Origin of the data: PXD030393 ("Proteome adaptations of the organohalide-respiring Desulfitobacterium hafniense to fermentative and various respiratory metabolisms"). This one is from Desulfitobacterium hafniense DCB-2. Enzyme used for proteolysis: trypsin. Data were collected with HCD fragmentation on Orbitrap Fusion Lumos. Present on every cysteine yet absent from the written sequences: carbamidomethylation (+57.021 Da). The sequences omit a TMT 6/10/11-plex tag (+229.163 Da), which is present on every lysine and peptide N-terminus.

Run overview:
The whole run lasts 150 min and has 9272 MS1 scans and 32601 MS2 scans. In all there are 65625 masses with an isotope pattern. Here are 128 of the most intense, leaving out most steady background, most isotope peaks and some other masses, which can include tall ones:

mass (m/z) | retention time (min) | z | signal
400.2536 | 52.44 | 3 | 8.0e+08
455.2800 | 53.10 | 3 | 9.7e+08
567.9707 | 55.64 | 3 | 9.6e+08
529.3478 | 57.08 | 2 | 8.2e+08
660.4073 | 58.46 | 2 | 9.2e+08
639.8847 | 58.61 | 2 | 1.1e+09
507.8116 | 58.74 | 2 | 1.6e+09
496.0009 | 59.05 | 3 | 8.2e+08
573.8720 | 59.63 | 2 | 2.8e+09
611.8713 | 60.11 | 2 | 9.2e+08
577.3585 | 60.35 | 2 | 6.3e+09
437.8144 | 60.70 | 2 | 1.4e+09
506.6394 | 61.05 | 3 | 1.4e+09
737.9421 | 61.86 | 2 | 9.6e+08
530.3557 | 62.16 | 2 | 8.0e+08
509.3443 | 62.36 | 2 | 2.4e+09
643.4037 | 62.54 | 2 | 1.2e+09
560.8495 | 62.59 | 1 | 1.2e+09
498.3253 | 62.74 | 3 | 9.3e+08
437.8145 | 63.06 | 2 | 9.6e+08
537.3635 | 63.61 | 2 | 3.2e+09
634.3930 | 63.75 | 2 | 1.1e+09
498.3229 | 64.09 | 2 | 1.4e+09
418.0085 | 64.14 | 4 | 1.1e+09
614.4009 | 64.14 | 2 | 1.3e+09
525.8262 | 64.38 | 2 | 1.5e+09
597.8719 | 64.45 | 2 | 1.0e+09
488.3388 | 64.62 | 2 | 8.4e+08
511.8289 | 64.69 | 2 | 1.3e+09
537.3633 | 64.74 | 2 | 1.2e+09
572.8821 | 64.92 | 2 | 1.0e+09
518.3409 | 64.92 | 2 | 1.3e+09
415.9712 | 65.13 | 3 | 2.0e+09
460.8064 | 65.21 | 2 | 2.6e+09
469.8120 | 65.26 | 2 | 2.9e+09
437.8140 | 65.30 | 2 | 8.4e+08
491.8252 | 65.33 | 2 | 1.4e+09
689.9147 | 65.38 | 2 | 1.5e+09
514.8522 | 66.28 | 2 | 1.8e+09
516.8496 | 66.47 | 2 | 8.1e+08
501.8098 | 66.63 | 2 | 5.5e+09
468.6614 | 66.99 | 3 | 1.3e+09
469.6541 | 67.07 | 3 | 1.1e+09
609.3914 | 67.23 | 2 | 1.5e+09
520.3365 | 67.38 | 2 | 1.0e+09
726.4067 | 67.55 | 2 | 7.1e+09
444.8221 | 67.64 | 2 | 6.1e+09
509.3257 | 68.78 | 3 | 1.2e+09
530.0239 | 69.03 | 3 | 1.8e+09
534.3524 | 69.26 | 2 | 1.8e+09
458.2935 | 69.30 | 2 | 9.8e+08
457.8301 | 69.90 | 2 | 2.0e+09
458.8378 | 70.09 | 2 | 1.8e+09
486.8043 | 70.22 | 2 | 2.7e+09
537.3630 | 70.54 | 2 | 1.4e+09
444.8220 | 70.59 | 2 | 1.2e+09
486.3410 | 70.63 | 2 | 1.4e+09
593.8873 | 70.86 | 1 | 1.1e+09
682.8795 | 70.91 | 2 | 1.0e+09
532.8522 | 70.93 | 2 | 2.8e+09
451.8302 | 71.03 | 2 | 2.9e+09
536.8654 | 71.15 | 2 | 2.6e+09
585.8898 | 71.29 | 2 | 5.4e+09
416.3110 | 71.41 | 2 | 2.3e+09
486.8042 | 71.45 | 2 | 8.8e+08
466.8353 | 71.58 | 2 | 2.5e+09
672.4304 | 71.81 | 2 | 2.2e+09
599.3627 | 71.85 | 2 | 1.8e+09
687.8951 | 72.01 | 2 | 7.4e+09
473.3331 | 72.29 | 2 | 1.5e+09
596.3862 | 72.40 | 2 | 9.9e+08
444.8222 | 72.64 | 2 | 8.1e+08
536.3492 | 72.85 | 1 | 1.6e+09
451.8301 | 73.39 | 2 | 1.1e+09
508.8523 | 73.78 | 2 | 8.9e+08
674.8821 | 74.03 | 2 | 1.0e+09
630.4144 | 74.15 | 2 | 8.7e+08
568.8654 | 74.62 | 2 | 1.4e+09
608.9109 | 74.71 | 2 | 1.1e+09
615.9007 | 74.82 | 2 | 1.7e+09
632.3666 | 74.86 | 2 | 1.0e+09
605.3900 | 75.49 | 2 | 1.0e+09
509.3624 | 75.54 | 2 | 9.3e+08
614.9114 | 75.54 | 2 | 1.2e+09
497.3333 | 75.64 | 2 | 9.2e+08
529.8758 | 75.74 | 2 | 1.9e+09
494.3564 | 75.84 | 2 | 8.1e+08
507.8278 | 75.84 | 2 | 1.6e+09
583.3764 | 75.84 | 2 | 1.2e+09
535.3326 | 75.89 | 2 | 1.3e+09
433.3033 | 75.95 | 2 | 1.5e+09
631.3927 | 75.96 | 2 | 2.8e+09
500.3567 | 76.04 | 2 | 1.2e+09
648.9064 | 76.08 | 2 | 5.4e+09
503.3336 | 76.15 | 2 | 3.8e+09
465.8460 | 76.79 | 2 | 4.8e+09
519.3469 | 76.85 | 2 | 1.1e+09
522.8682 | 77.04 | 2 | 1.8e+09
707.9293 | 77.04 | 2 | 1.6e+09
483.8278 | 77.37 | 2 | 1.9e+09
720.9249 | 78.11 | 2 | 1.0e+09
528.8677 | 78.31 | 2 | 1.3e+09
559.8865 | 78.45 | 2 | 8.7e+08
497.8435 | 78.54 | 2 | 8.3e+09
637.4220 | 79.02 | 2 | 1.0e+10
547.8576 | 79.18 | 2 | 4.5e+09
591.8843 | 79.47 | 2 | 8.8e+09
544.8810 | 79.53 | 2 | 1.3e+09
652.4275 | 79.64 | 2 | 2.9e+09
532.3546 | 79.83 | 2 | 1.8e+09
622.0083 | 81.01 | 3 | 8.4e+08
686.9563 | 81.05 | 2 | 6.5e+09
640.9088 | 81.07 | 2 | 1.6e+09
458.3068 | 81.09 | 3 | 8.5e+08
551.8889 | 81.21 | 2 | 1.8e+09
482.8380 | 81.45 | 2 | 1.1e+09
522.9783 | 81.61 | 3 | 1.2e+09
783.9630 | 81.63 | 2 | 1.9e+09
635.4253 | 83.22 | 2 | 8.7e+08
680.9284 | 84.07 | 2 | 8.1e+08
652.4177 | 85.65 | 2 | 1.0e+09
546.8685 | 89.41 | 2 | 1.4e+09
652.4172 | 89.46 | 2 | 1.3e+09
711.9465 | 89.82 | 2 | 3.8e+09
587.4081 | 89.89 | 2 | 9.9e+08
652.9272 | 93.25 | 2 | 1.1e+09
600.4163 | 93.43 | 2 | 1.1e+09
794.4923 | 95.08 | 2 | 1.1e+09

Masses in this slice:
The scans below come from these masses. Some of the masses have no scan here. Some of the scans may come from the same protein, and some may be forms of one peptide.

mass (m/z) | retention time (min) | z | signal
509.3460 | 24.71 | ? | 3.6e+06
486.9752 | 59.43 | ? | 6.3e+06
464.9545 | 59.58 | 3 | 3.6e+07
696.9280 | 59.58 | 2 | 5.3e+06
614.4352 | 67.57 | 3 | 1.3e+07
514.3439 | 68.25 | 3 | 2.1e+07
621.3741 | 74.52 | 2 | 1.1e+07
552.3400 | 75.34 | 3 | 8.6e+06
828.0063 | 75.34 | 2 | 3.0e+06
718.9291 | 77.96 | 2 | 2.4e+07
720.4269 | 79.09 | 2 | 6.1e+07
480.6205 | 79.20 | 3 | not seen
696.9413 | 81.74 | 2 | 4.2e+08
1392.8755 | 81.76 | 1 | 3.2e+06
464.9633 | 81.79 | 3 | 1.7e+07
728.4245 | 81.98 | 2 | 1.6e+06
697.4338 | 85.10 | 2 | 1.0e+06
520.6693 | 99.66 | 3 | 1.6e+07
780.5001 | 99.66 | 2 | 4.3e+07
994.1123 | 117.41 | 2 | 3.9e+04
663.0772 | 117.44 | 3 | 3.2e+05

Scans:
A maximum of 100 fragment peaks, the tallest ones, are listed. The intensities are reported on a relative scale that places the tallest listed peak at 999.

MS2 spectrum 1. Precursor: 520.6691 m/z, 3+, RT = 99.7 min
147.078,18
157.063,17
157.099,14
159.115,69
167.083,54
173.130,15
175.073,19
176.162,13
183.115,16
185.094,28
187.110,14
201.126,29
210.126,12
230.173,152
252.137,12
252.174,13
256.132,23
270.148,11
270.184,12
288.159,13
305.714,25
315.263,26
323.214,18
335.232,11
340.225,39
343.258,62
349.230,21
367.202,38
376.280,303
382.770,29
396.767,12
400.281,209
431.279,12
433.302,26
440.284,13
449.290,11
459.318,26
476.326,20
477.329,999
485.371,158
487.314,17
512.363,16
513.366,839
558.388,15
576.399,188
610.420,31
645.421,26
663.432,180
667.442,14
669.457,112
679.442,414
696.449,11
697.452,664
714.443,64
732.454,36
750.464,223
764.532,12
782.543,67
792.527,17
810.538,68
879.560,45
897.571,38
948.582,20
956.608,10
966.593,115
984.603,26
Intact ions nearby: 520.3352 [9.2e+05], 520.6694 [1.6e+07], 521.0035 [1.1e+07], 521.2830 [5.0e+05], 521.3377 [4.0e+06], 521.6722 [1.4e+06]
First choice: LGLPSISSVTK (firm, 99%)
From: Electron transfer flavoprotein subunit beta (Dhaf_3648, B8FQX8)
Matched peaks:
mz,ion
147.078,int(SS-CO)
157.063,int(SS-H2O)
157.099,int(PS-CO)
159.115,int(SV-CO)
167.083,int(PS-H2O)
173.130,int(SI-CO)
175.073,int(SS)
183.115,int(SI-H2O)
185.094,int(PS)
187.110,int(SV)
201.126,int(SI)
230.173,cleaved tag
270.148,int(SIS-H2O)
288.159,int(SIS)
315.263,a1
323.214,y4-H2O++
343.258,b1
376.280,y1
400.281,b2
459.318,y2-H2O
477.329,y2
485.371,a3
513.366,b3
558.388,y3-H2O
576.399,y3
610.420,b4
645.421,y4-H2O
663.432,y4
669.457,a5
679.442,b5-H2O
697.452,b5
732.454,y5-H2O
750.464,y5
782.543,a6
792.527,b6-H2O
810.538,b6
879.560,b7-H2O
897.571,b7
956.608,a8
966.593,b8-H2O
984.603,b8

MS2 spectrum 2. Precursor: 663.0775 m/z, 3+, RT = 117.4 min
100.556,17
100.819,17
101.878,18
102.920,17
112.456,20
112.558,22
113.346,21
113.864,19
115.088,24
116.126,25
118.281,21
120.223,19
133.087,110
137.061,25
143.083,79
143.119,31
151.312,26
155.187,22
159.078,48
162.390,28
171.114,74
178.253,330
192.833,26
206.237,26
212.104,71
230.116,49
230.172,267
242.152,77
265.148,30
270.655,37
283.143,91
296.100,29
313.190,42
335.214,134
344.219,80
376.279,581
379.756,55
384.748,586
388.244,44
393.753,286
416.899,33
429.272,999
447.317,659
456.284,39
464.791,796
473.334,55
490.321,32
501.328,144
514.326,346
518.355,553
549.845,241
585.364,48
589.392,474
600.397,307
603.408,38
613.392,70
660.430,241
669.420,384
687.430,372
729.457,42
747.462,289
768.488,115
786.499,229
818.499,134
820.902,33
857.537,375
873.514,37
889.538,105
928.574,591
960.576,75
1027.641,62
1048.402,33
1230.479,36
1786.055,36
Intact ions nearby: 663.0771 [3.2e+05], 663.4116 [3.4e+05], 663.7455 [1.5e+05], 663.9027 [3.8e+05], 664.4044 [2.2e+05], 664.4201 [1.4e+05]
First choice: ASLVSVAAVAAASAAAAK (firm, 99%)
From: Reductive dehalogenase (Dhaf_0696, B8FVX4)
Matched peaks:
mz,ion
115.088,int(AA-CO)
143.083,int(AA)
143.119,int(VA-CO)
159.078,int(AS)
171.114,int(VA)
212.104,int(AAS-H2O)
230.116,int(AAS)
230.172,cleaved tag
242.152,int(VAA)
313.190,int(AAVA)
376.279,y1
388.244,b2
447.317,y2
473.334,a3
501.328,b3
518.355,y3
589.392,y4
600.397,b4
660.430,y5
669.420,b5-H2O
687.430,b5
729.457,y6-H2O
747.462,y6
768.488,b6-H2O
786.499,b6
818.499,y7
857.537,b7
889.538,y8
928.574,b8
960.576,y9
1027.641,b9

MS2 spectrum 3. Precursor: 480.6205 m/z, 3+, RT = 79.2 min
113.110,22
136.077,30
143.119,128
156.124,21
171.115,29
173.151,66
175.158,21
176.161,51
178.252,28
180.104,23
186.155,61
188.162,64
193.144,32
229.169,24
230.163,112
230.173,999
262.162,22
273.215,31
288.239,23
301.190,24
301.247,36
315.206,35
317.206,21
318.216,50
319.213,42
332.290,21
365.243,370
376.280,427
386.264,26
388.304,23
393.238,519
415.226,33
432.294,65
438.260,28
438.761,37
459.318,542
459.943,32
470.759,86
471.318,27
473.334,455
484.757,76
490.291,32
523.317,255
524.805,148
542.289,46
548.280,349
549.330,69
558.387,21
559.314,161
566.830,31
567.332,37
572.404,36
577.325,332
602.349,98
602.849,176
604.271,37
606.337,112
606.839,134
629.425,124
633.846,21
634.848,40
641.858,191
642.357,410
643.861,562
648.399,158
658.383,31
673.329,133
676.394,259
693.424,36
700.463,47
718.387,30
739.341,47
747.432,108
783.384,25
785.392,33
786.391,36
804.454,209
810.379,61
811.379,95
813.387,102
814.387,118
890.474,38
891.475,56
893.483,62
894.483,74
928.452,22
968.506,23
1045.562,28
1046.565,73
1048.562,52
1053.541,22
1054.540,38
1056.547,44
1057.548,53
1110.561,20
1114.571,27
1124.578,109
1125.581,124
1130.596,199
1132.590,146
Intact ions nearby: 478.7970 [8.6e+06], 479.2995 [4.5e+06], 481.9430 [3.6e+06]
First choice: YPSVAGIM[+15.9949]K (firm, 99%)
From: Electron transfer flavoprotein subunit beta (Dhaf_3648, B8FQX8)
Matched peaks:
mz,ion
136.077,Imm-Y
230.163,y2-CH4SO++
230.173,cleaved tag
262.162,y2++
365.243,a1
376.280,y1
393.238,b1
459.318,y2-CH4SO
490.291,b2
523.317,y2
549.330,a3
559.314,b3-H2O
572.404,y3-CH4SO
577.325,b3
629.425,y4-CH4SO
648.399,a4
658.383,b4-H2O
676.394,b4
693.424,y4
700.463,y5-CH4SO
747.432,b5
804.454,b6
1046.565,b8-H2O

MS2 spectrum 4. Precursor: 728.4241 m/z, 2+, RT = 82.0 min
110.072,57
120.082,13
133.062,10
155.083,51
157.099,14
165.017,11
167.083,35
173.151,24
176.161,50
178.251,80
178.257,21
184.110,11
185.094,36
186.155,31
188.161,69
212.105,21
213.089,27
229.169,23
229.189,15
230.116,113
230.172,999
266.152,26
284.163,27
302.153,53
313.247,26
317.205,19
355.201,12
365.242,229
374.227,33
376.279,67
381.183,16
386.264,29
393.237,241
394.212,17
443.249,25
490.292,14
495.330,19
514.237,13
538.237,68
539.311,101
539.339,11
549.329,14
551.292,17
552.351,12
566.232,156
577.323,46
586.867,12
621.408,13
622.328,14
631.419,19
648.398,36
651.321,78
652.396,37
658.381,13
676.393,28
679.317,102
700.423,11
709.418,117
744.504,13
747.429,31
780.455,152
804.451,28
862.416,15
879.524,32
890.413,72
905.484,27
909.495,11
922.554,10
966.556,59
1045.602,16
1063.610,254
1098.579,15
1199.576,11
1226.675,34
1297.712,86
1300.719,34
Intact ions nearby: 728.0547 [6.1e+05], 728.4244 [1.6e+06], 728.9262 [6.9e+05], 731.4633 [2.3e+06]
Compared with scan 3, the neutral mass is about 15.99 Da heavier. Recurring here: that scan's b1, b2, b3, b4, b5, b6 and y1. Moved by the same mass: scan 3's y2 to 539.311, y4 to 709.418.
First choice: YPSVAGIM[+31.9898]K (good, 90%)
From: Electron transfer flavoprotein subunit beta (Dhaf_3648, B8FQX8)
Matched peaks:
mz,ion
230.172,cleaved tag
266.152,int(PSV-H2O)
284.163,int(PSV)
355.201,int(PSVA)
365.242,a1
376.279,y1
393.237,b1
490.292,b2
539.311,y2
549.329,a3
577.323,b3
648.398,a4
652.396,y3
658.381,b4-H2O
676.393,b4
709.418,y4
747.429,b5
780.455,y5
804.451,b6
879.524,y6
966.556,y7
1045.602,y8-H2O
1063.610,y8

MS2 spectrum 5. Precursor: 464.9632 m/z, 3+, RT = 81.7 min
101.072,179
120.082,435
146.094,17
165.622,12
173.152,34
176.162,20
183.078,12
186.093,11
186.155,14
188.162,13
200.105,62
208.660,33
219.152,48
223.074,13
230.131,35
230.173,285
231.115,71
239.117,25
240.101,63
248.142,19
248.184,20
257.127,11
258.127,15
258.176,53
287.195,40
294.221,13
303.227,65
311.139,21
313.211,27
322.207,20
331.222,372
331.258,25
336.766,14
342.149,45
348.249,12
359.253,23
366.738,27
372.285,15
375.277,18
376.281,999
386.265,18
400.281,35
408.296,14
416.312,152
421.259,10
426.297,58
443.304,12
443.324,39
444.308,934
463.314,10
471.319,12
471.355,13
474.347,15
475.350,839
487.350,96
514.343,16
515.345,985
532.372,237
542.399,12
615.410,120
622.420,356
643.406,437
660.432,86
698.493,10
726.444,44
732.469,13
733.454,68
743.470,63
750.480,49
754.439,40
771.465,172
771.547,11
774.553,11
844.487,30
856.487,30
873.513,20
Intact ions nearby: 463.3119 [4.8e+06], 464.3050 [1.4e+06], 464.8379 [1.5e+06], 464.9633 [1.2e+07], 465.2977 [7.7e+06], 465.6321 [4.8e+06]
First choice: TIAQQFVK (firm, 99%)
From: ABC transporter substrate-binding protein (Dhaf_4553, B8FWQ6)
Matched peaks:
mz,ion
101.072,Imm-Q
120.082,Imm-F
200.105,int(AQ)
230.173,cleaved tag
257.127,int(QQ)
303.227,a1
331.222,b1
359.253,y1-NH3
376.281,y1
416.312,a2
426.297,b2-H2O
444.308,b2
475.350,y2
487.350,a3
515.345,b3
615.410,a4
622.420,y3
643.406,b4
732.469,y4-H2O
733.454,y4-NH3
743.470,a5
750.480,y4
754.439,b5-NH3
771.465,b5

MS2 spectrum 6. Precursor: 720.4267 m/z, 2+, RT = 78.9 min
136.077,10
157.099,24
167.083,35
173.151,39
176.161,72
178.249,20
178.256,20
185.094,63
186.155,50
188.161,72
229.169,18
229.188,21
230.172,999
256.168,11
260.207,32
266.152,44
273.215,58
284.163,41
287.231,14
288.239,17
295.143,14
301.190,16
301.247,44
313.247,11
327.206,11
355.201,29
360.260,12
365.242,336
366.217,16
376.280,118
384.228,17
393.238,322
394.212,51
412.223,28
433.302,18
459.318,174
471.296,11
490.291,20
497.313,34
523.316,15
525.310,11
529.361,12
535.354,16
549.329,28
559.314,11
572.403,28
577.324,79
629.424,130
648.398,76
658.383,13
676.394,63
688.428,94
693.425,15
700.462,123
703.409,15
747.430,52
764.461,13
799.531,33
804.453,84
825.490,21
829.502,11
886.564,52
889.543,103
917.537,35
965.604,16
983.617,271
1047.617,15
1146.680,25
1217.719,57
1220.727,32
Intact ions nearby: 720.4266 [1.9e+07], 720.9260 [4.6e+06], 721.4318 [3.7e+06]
The same neutral mass as scan 3, at another charge and at about the same time. Recurring here: that scan's b2, b3, b4, b5, b6, y1, y2 and y4.
First choice: YPSVAGIM[+15.9949]K (firm, 99%)
From: Electron transfer flavoprotein subunit beta (Dhaf_3648, B8FQX8)
Matched peaks:
mz,ion
136.077,Imm-Y
230.172,cleaved tag
266.152,int(PSV-H2O)
284.163,int(PSV)
355.201,int(PSVA)
365.242,a1
376.280,y1
393.238,b1
412.223,int(PSVAG)
459.318,y2-CH4SO
490.291,b2
523.316,y2
525.310,int(PSVAGI)
549.329,a3
559.314,b3-H2O
572.403,y3-CH4SO
577.324,b3
629.424,y4-CH4SO
648.398,a4
658.383,b4-H2O
676.394,b4
688.428,p-CH4SO++
693.425,y4
700.462,y5-CH4SO
747.430,b5
764.461,y5
799.531,y6-CH4SO
804.453,b6
886.564,y7-CH4SO
889.543,a7
917.537,b7
983.617,y8-CH4SO
1047.617,y8

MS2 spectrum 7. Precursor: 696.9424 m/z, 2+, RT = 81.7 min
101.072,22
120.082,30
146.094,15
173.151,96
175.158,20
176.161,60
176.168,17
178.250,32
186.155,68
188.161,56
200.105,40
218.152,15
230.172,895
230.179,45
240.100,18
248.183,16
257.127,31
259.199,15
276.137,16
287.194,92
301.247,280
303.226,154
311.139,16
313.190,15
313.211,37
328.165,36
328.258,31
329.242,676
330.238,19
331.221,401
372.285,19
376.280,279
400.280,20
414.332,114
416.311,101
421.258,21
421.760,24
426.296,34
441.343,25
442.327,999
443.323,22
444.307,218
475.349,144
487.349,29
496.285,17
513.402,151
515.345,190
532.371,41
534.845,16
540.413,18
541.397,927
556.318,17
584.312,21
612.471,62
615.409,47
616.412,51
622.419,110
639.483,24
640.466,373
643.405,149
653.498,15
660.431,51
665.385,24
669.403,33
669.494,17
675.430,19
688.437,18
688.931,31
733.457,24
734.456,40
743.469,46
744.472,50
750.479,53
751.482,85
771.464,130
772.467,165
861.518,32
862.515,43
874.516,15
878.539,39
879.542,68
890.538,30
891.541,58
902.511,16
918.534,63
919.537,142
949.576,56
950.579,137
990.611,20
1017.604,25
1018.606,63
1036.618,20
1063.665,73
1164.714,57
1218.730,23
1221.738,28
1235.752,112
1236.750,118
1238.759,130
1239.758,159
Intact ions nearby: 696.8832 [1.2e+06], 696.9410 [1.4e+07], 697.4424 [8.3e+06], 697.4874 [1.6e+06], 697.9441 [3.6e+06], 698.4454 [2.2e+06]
The same neutral mass as scan 5, at another charge and at about the same time. Recurring here: that scan's b2, b3, b4, b5, y1, y2, y3 and y4.
First choice: TIAQQFVK (firm, 99%)
From: ABC transporter substrate-binding protein (Dhaf_4553, B8FWQ6)
Matched peaks:
mz,ion
101.072,Imm-Q
120.082,Imm-F
230.172,cleaved tag
303.226,a1
313.190,int(IAQ)
328.165,int(AQQ)
331.221,b1
376.280,y1
416.311,a2
426.296,b2-H2O
444.307,b2
475.349,y2
487.349,a3
515.345,b3
615.409,a4
622.419,y3
643.405,b4
733.457,y4-NH3
743.469,a5
750.479,y4
771.464,b5
861.518,y5-NH3
878.539,y5
890.538,a6
918.534,b6
949.576,y6
1017.604,b7

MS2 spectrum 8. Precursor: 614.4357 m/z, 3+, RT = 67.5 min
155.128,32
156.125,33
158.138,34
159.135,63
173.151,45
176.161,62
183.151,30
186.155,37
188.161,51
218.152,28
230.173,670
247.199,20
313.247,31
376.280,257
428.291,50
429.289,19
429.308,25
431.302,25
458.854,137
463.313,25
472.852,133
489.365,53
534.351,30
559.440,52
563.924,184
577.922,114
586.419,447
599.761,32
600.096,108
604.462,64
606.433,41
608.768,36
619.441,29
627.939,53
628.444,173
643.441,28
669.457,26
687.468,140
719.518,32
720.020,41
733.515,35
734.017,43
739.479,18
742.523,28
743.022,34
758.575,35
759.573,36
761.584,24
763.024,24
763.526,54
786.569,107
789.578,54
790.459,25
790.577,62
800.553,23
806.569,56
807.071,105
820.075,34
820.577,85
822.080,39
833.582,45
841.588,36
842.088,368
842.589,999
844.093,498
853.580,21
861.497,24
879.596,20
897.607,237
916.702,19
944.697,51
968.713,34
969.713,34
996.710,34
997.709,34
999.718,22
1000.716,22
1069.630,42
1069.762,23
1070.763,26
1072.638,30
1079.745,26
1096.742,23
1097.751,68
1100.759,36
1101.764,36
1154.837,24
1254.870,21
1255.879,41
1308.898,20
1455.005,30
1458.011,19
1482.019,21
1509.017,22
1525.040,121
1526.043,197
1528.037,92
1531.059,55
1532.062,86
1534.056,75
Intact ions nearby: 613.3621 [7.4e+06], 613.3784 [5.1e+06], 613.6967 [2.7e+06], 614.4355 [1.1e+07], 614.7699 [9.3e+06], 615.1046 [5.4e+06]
First choice: KKPLTPLK (firm, 99%)
From: a variant or close relative of Electron transfer flavoprotein subunit beta (Dhaf_3648, B8FQX8)
Matched peaks:
mz,ion
230.173,cleaved tag
376.280,y1
472.852,b2++
489.365,y2
559.440,a1
577.922,b4++
586.419,y3
619.441,b5-H2O++
627.939,y7++
628.444,b5++
669.457,y4-H2O
687.468,y4
733.515,b7++
734.017,b7++ M+1
800.553,y5
879.596,y6-H2O
897.607,y6
916.702,a2
944.697,b2
1154.837,b4
1254.870,y7
1255.879,b5

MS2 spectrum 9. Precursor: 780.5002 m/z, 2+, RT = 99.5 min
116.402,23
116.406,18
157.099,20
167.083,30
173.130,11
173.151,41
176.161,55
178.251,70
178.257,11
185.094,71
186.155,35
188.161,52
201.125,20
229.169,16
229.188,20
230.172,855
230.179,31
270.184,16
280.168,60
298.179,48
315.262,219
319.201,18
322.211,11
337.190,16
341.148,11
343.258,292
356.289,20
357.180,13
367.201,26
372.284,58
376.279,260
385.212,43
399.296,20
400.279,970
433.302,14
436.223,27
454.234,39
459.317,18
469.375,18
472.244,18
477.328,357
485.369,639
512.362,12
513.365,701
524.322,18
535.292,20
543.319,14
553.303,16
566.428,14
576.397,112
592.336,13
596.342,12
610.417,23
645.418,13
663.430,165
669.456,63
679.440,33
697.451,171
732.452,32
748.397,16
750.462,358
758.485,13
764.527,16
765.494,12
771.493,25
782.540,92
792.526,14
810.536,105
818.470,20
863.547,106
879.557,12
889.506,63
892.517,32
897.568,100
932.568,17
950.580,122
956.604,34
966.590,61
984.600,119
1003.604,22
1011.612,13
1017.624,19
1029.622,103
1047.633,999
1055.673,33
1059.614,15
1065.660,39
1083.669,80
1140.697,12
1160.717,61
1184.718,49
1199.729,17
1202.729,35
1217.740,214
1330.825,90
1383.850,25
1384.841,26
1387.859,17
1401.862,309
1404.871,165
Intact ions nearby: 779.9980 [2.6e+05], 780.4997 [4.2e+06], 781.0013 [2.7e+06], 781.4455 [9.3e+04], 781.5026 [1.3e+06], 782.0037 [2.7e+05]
The same neutral mass as scan 1, at another charge and at about the same time. The peaks in common include scan 1's b6, b7, b8, y1, y2, y3, y4 and y5.
First choice: LGLPSISSVTK (firm, 99%)
From: Electron transfer flavoprotein subunit beta (Dhaf_3648, B8FQX8)
Matched peaks:
mz,ion
157.099,int(PS-CO)
167.083,int(PS-H2O)
173.130,int(SI-CO)
185.094,int(PS)
201.125,int(SI)
230.172,cleaved tag
280.168,int(LPS-H2O)
298.179,int(LPS)
315.262,a1
343.258,b1
372.284,a2
376.279,y1
385.212,int(PSIS)
400.279,b2
459.317,y2-H2O
472.244,int(PSISS)
477.328,y2
485.369,a3
513.365,b3
524.322,y8++
576.397,y3
610.417,b4
645.418,y4-H2O
663.430,y4
669.456,a5
679.440,b5-H2O
697.451,b5
732.452,y5-H2O
750.462,y5
771.493,p-H2O++
782.540,a6
792.526,b6-H2O
810.536,b6
863.547,y6
879.557,b7-H2O
897.568,b7
932.568,y7-H2O
950.580,y7
956.604,a8
966.590,b8-H2O
984.600,b8
1029.622,y8-H2O
1047.633,y8
1055.673,a9
1065.660,b9-H2O
1083.669,b9
1160.717,y9
1184.718,b10
1199.729,y10-H2O
1217.740,y10

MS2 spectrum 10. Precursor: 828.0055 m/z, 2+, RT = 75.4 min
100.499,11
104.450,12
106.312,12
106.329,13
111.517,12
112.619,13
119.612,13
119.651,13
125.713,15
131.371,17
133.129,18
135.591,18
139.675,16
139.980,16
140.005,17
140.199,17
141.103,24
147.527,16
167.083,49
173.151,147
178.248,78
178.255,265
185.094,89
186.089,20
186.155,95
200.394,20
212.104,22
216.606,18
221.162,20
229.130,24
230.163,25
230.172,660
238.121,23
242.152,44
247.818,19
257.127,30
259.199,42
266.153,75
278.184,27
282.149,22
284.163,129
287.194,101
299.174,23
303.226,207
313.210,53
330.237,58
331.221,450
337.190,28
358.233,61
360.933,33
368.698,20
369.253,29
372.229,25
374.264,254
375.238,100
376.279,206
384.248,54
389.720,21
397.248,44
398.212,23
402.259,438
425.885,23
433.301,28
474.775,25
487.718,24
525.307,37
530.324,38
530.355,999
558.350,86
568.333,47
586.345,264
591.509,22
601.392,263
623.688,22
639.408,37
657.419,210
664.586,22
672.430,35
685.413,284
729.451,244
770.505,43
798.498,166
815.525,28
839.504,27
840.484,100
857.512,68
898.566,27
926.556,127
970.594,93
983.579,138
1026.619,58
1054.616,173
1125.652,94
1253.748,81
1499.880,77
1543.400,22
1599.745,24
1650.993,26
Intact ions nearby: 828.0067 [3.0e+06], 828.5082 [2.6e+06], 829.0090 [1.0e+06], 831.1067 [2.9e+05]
First choice: TAPSVLQGAAPGK (firm, 99%)
From: Reductive dehalogenase (Dhaf_0696, B8FVX4)
Matched peaks:
mz,ion
167.083,int(PS-H2O)
185.094,int(PS)
186.089,int(QG)
230.172,cleaved tag
242.152,int(LQ)
257.127,int(QGA)
266.153,int(PSV-H2O)
284.163,int(PSV)
299.174,int(LQG)
303.226,a1
331.221,b1
374.264,a2
376.279,y1
384.248,b2-H2O
397.248,int(PSVL)
402.259,b2
433.301,y2
525.307,int(PSVLQ)
530.355,y3
558.350,a4
568.333,b4-H2O
586.345,b4
601.392,y4
657.419,a5
672.430,y5
685.413,b5
729.451,y6
770.505,a6
798.498,b6
840.484,y7-NH3
857.512,y7
898.566,a7
926.556,b7
970.594,y8
983.579,b8
1026.619,a9
1054.616,b9
1125.652,b10
1253.748,y11

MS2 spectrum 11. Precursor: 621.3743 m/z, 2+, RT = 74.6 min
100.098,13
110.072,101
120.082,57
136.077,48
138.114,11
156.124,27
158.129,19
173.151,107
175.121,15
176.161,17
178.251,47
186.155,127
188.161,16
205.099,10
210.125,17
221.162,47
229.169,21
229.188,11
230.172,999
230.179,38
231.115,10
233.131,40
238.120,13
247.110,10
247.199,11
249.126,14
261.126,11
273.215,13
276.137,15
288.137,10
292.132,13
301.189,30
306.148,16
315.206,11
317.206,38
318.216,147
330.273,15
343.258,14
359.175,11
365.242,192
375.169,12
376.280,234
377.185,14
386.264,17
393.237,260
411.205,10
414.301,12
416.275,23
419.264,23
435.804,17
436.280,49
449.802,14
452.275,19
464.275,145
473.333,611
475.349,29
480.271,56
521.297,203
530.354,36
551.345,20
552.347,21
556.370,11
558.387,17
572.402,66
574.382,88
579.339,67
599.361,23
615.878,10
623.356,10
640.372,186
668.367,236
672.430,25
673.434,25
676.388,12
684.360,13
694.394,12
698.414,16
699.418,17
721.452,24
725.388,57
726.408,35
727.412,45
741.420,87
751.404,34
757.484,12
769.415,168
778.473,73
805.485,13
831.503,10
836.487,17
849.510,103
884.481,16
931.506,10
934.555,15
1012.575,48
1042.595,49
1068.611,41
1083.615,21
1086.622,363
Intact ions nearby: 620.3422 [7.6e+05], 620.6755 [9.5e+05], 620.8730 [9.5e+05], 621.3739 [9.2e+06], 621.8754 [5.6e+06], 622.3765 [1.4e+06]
First choice: YAGFTPK (firm, 99%)
From: Reductive dehalogenase (Dhaf_0696, B8FVX4)
Matched peaks:
mz,ion
120.082,Imm-F
136.077,Imm-Y
205.099,int(GF)
230.172,cleaved tag
231.115,int(FT-H2O)
249.126,int(FT)
276.137,int(AGF)
288.137,int(GFT-H2O)
306.148,int(GFT)
365.242,a1
376.280,y1
377.185,int(AGFT)
393.237,b1
436.280,a2
464.275,b2
473.333,y2
521.297,b3
556.370,y3-H2O
574.382,y3
640.372,a4
668.367,b4
721.452,y4
741.420,a5
751.404,b5-H2O
769.415,b5
778.473,y5
831.503,y6-H2O
849.510,y6

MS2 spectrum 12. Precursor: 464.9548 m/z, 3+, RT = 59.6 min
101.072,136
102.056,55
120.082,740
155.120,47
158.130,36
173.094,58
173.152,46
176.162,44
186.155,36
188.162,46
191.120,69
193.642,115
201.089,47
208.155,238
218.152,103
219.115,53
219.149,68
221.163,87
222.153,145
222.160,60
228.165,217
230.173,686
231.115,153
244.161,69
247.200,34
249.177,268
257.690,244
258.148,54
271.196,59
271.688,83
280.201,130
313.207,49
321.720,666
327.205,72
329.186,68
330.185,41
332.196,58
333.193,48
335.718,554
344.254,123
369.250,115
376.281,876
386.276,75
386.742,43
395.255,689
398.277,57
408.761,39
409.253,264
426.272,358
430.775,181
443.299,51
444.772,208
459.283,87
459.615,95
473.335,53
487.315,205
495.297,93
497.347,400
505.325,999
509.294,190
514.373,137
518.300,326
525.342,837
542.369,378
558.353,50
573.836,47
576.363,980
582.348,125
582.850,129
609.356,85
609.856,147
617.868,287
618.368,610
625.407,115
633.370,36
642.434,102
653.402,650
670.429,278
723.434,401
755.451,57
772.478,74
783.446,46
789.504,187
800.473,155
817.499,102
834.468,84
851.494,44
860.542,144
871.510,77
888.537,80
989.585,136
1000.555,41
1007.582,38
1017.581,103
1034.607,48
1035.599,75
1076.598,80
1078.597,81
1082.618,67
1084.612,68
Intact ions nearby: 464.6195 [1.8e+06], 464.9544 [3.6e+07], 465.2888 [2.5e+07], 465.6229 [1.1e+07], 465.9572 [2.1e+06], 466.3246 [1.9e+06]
First choice: RGVQFAEK (firm, 99%)
From: Methyl-accepting chemotaxis sensory transducer (Dhaf_4362, B8FVG5)
Matched peaks:
mz,ion
101.072,Imm-Q
102.056,Imm-E
120.082,Imm-F
173.094,int(AE-CO)
191.120,int(FA-CO)
193.642,b1++
201.089,int(AE)
219.115,int(FA)
222.153,b2++
230.173,cleaved tag
244.161,y2-H2O++
271.688,b3++
327.205,b4-NH3++
335.718,b4++
376.281,y1
386.276,b1
409.253,b5++
426.272,b2-NH3
443.299,b2
444.772,b6++
459.283,p-NH3+++
459.615,p-NH3+++ M+1
487.315,y2-H2O
505.325,y2
509.294,b7++
514.373,a3
525.342,b3-NH3
542.369,b3
558.353,y3-H2O
576.363,y3
642.434,a4
653.402,b4-NH3
670.429,b4
723.434,y4
789.504,a5
800.473,b5-NH3
817.499,b5
834.468,y5-NH3
851.494,y5
860.542,a6
871.510,b6-NH3
888.537,b6
989.585,a7
1000.555,b7-NH3
1007.582,y7
1017.581,b7

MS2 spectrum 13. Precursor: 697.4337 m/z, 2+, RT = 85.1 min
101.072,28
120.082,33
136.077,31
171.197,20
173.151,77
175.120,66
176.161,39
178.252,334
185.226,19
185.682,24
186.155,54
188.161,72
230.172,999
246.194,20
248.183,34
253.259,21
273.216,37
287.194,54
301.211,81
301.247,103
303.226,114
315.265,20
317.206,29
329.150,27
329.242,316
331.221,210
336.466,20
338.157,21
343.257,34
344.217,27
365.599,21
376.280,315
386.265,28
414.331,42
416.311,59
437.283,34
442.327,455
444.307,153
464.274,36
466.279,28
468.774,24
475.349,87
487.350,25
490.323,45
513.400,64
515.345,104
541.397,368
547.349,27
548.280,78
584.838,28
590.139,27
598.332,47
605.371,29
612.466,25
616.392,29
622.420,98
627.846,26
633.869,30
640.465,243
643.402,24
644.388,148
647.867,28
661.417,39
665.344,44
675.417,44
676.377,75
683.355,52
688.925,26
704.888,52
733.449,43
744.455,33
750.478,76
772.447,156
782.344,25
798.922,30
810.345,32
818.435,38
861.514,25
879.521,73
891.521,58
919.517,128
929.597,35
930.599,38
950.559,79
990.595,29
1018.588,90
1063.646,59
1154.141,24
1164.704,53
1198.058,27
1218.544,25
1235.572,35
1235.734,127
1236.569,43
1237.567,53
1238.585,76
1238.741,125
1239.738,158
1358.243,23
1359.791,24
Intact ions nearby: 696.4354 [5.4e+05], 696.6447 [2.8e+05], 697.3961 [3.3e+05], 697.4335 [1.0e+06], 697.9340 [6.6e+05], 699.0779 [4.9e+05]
Relative to scan 7, this peptide measures about 0.98 Da heavier. Shared peaks include scan 7's b1, b2, b3, y1, y2, y3 and y4. Shifted by that mass: scan 7's b4 to 644.388, b5 to 772.447, b6 to 919.517, b7 to 1018.588, y5 to 879.521.
First choice: TIAQ[+0.9840]QFVK (firm, 99%)
From: ABC transporter substrate-binding protein (Dhaf_4553, B8FWQ6)
Matched peaks:
mz,ion
101.072,Imm-Q
120.082,Imm-F
230.172,cleaved tag
303.226,a1
329.150,int(AQ[+0.9840]Q)
331.221,b1
376.280,y1
416.311,a2
444.307,b2
475.349,y2
487.350,a3
515.345,b3
616.392,a4
622.420,y3
644.388,b4
688.925,p-NH3++
733.449,y4-NH3
744.455,a5
750.478,y4
772.447,b5
879.521,y5
891.521,a6
919.517,b6
950.559,y6
990.595,a7
1018.588,b7
1063.646,y7

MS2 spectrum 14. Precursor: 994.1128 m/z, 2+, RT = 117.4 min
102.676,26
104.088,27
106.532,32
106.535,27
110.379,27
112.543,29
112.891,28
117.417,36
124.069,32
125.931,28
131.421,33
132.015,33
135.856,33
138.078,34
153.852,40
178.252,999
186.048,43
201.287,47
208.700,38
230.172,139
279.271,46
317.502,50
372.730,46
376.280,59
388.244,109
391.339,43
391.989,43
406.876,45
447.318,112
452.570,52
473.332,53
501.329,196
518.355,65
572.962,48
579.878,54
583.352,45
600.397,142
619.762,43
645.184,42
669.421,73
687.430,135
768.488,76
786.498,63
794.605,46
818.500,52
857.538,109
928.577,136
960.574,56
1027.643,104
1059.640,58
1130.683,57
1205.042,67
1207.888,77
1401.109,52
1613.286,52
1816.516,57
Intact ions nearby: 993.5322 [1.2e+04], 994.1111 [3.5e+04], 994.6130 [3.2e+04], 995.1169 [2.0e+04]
Same neutral mass as scan 2, at another charge and at about the same time. Recurring here: scan 2's b7, b8, b9, y1, y2, y3, y7 and y9.
First choice: ASLVSVAAVAAASAAAAK (firm, 99%)
From: Reductive dehalogenase (Dhaf_0696, B8FVX4)
Matched peaks:
mz,ion
230.172,cleaved tag
376.280,y1
388.244,b2
447.318,y2
473.332,a3
501.329,b3
518.355,y3
600.397,b4
669.421,b5-H2O
687.430,b5
768.488,b6-H2O
786.498,b6
818.500,y7
857.538,b7
928.577,b8
960.574,y9
1027.643,b9
1059.640,y10
1130.683,y11

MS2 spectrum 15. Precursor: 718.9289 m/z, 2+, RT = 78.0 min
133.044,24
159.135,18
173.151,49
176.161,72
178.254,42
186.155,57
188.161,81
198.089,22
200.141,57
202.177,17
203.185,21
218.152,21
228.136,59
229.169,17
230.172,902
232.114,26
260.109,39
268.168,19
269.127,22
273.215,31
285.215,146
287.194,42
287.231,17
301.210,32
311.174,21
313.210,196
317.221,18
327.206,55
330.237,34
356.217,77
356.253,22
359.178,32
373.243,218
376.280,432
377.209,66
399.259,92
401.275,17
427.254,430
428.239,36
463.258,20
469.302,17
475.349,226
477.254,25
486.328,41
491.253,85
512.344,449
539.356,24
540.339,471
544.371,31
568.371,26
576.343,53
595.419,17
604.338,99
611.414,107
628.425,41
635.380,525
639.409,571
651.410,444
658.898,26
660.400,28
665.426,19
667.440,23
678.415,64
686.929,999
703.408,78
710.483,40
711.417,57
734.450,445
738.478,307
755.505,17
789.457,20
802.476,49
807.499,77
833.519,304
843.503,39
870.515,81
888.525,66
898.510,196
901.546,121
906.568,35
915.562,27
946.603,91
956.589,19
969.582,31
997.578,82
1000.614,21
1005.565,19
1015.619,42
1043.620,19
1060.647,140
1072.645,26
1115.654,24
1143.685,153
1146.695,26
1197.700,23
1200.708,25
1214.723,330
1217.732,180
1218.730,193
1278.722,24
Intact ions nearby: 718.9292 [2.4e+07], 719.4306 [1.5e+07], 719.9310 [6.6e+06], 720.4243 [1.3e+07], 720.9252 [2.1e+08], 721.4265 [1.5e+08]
First choice: M[+15.9949]NIVVCVK (firm, 99%)
From: Electron transfer flavoprotein subunit beta (Dhaf_3648, B8FQX8)
Matched peaks:
mz,ion
133.044,Imm-C(cam)
230.172,cleaved tag
327.206,int(NIV)
359.178,int(VVC)
376.280,y1
377.209,b1
427.254,b2-CH4SO
463.258,a2
475.349,y2
491.253,b2
540.339,b3-CH4SO
576.343,a3
604.338,b3
635.380,y3
639.409,b4-CH4SO
686.929,p-CH4SO++
703.408,b4
734.450,y4
738.478,b5-CH4SO
802.476,b5
833.519,y5
898.510,b6-CH4SO
946.603,y6
997.578,b7-CH4SO
1043.620,y7-NH3
1060.647,y7

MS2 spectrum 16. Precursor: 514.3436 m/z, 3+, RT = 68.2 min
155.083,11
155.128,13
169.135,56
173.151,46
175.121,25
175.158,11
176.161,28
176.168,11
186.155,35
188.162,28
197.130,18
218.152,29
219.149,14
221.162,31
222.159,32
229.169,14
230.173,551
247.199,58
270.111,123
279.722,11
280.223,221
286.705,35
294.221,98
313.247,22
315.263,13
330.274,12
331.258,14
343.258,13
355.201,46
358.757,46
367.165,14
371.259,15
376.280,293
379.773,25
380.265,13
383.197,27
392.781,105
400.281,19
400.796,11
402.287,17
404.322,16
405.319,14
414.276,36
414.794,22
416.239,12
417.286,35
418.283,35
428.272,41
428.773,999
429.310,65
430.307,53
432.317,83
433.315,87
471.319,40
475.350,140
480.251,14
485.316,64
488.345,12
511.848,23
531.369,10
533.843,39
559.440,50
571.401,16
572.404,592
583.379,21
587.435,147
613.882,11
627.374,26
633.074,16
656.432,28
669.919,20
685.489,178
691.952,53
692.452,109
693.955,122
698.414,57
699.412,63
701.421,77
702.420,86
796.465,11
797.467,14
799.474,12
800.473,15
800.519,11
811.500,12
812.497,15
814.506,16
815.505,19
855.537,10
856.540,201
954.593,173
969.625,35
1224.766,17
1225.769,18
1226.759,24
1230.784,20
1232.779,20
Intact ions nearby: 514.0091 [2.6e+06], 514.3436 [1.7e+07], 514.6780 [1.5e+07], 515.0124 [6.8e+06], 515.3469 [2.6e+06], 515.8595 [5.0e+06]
First choice: KPGDIPVK (firm, 99%)
From: ABC transporter substrate-binding protein (Dhaf_4553, B8FWQ6)
Matched peaks:
mz,ion
155.083,int(PG)
169.135,int(PV-CO)
197.130,int(PV)
230.173,cleaved tag
270.111,int(PGD)
286.705,y3++
294.221,b1++
371.259,b3++
376.280,y1
383.197,int(PGDI)
428.773,b4++
475.350,y2
480.251,int(PGDIP)
485.316,b5++
533.843,b6++
559.440,a1
572.404,y3
583.379,b7++
587.435,b1
685.489,y4
800.519,y5
856.540,b4
954.593,y7
969.625,b5

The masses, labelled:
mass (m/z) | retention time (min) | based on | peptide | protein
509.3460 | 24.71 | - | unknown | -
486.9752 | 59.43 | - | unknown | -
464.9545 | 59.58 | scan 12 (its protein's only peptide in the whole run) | RGVQFAEK | Methyl-accepting chemotaxis sensory transducer (B8FVG5) (rests on one peptide)
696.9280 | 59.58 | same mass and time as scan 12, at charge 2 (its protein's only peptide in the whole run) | RGVQFAEK | Methyl-accepting chemotaxis sensory transducer (B8FVG5) (rests on one peptide)
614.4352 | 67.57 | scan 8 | KKPLTPLK | a variant or close relative of Electron transfer flavoprotein subunit beta (B8FQX8)
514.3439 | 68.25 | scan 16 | KPGDIPVK | ABC transporter substrate-binding protein (B8FWQ6)
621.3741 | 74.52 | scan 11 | YAGFTPK | Reductive dehalogenase (B8FVX4)
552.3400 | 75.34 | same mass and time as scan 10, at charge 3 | TAPSVLQGAAPGK | Reductive dehalogenase (B8FVX4)
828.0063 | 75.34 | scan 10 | TAPSVLQGAAPGK | Reductive dehalogenase (B8FVX4)
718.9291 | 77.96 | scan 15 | M[+15.9949]NIVVCVK | Electron transfer flavoprotein subunit beta (B8FQX8)
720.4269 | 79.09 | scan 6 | YPSVAGIM[+15.9949]K | Electron transfer flavoprotein subunit beta (B8FQX8)
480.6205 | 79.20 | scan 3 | YPSVAGIM[+15.9949]K | Electron transfer flavoprotein subunit beta (B8FQX8)
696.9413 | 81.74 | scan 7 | TIAQQFVK | ABC transporter substrate-binding protein (B8FWQ6)
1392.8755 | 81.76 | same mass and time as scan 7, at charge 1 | TIAQQFVK | ABC transporter substrate-binding protein (B8FWQ6)
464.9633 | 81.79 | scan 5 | TIAQQFVK | ABC transporter substrate-binding protein (B8FWQ6)
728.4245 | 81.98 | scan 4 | YPSVAGIM[+31.9898]K | Electron transfer flavoprotein subunit beta (B8FQX8)
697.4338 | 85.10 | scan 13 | TIAQ[+0.9840]QFVK | ABC transporter substrate-binding protein (B8FWQ6)
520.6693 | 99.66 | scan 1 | LGLPSISSVTK | Electron transfer flavoprotein subunit beta (B8FQX8)
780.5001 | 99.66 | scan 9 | LGLPSISSVTK | Electron transfer flavoprotein subunit beta (B8FQX8)
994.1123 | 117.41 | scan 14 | ASLVSVAAVAAASAAAAK | Reductive dehalogenase (B8FVX4)
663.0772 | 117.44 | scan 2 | ASLVSVAAVAAASAAAAK | Reductive dehalogenase (B8FVX4)

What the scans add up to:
- Scans 1, 3, 4, 6, 8, 9 and 15: 4 peptides of Electron transfer flavoprotein subunit beta (Dhaf_3648, B8FQX8) or of its close relatives.
- Scans 2, 10, 11 and 14: 3 peptides of Reductive dehalogenase (Dhaf_0696, B8FVX4). These scans cover residues 13-30, 301-307 and 323-335 of its 550 residues.
- Scans 5, 7, 13 and 16: 2 peptides of ABC transporter substrate-binding protein (Dhaf_4553, B8FWQ6). These scans cover residues 85-92 and 287-294 of its 329 residues.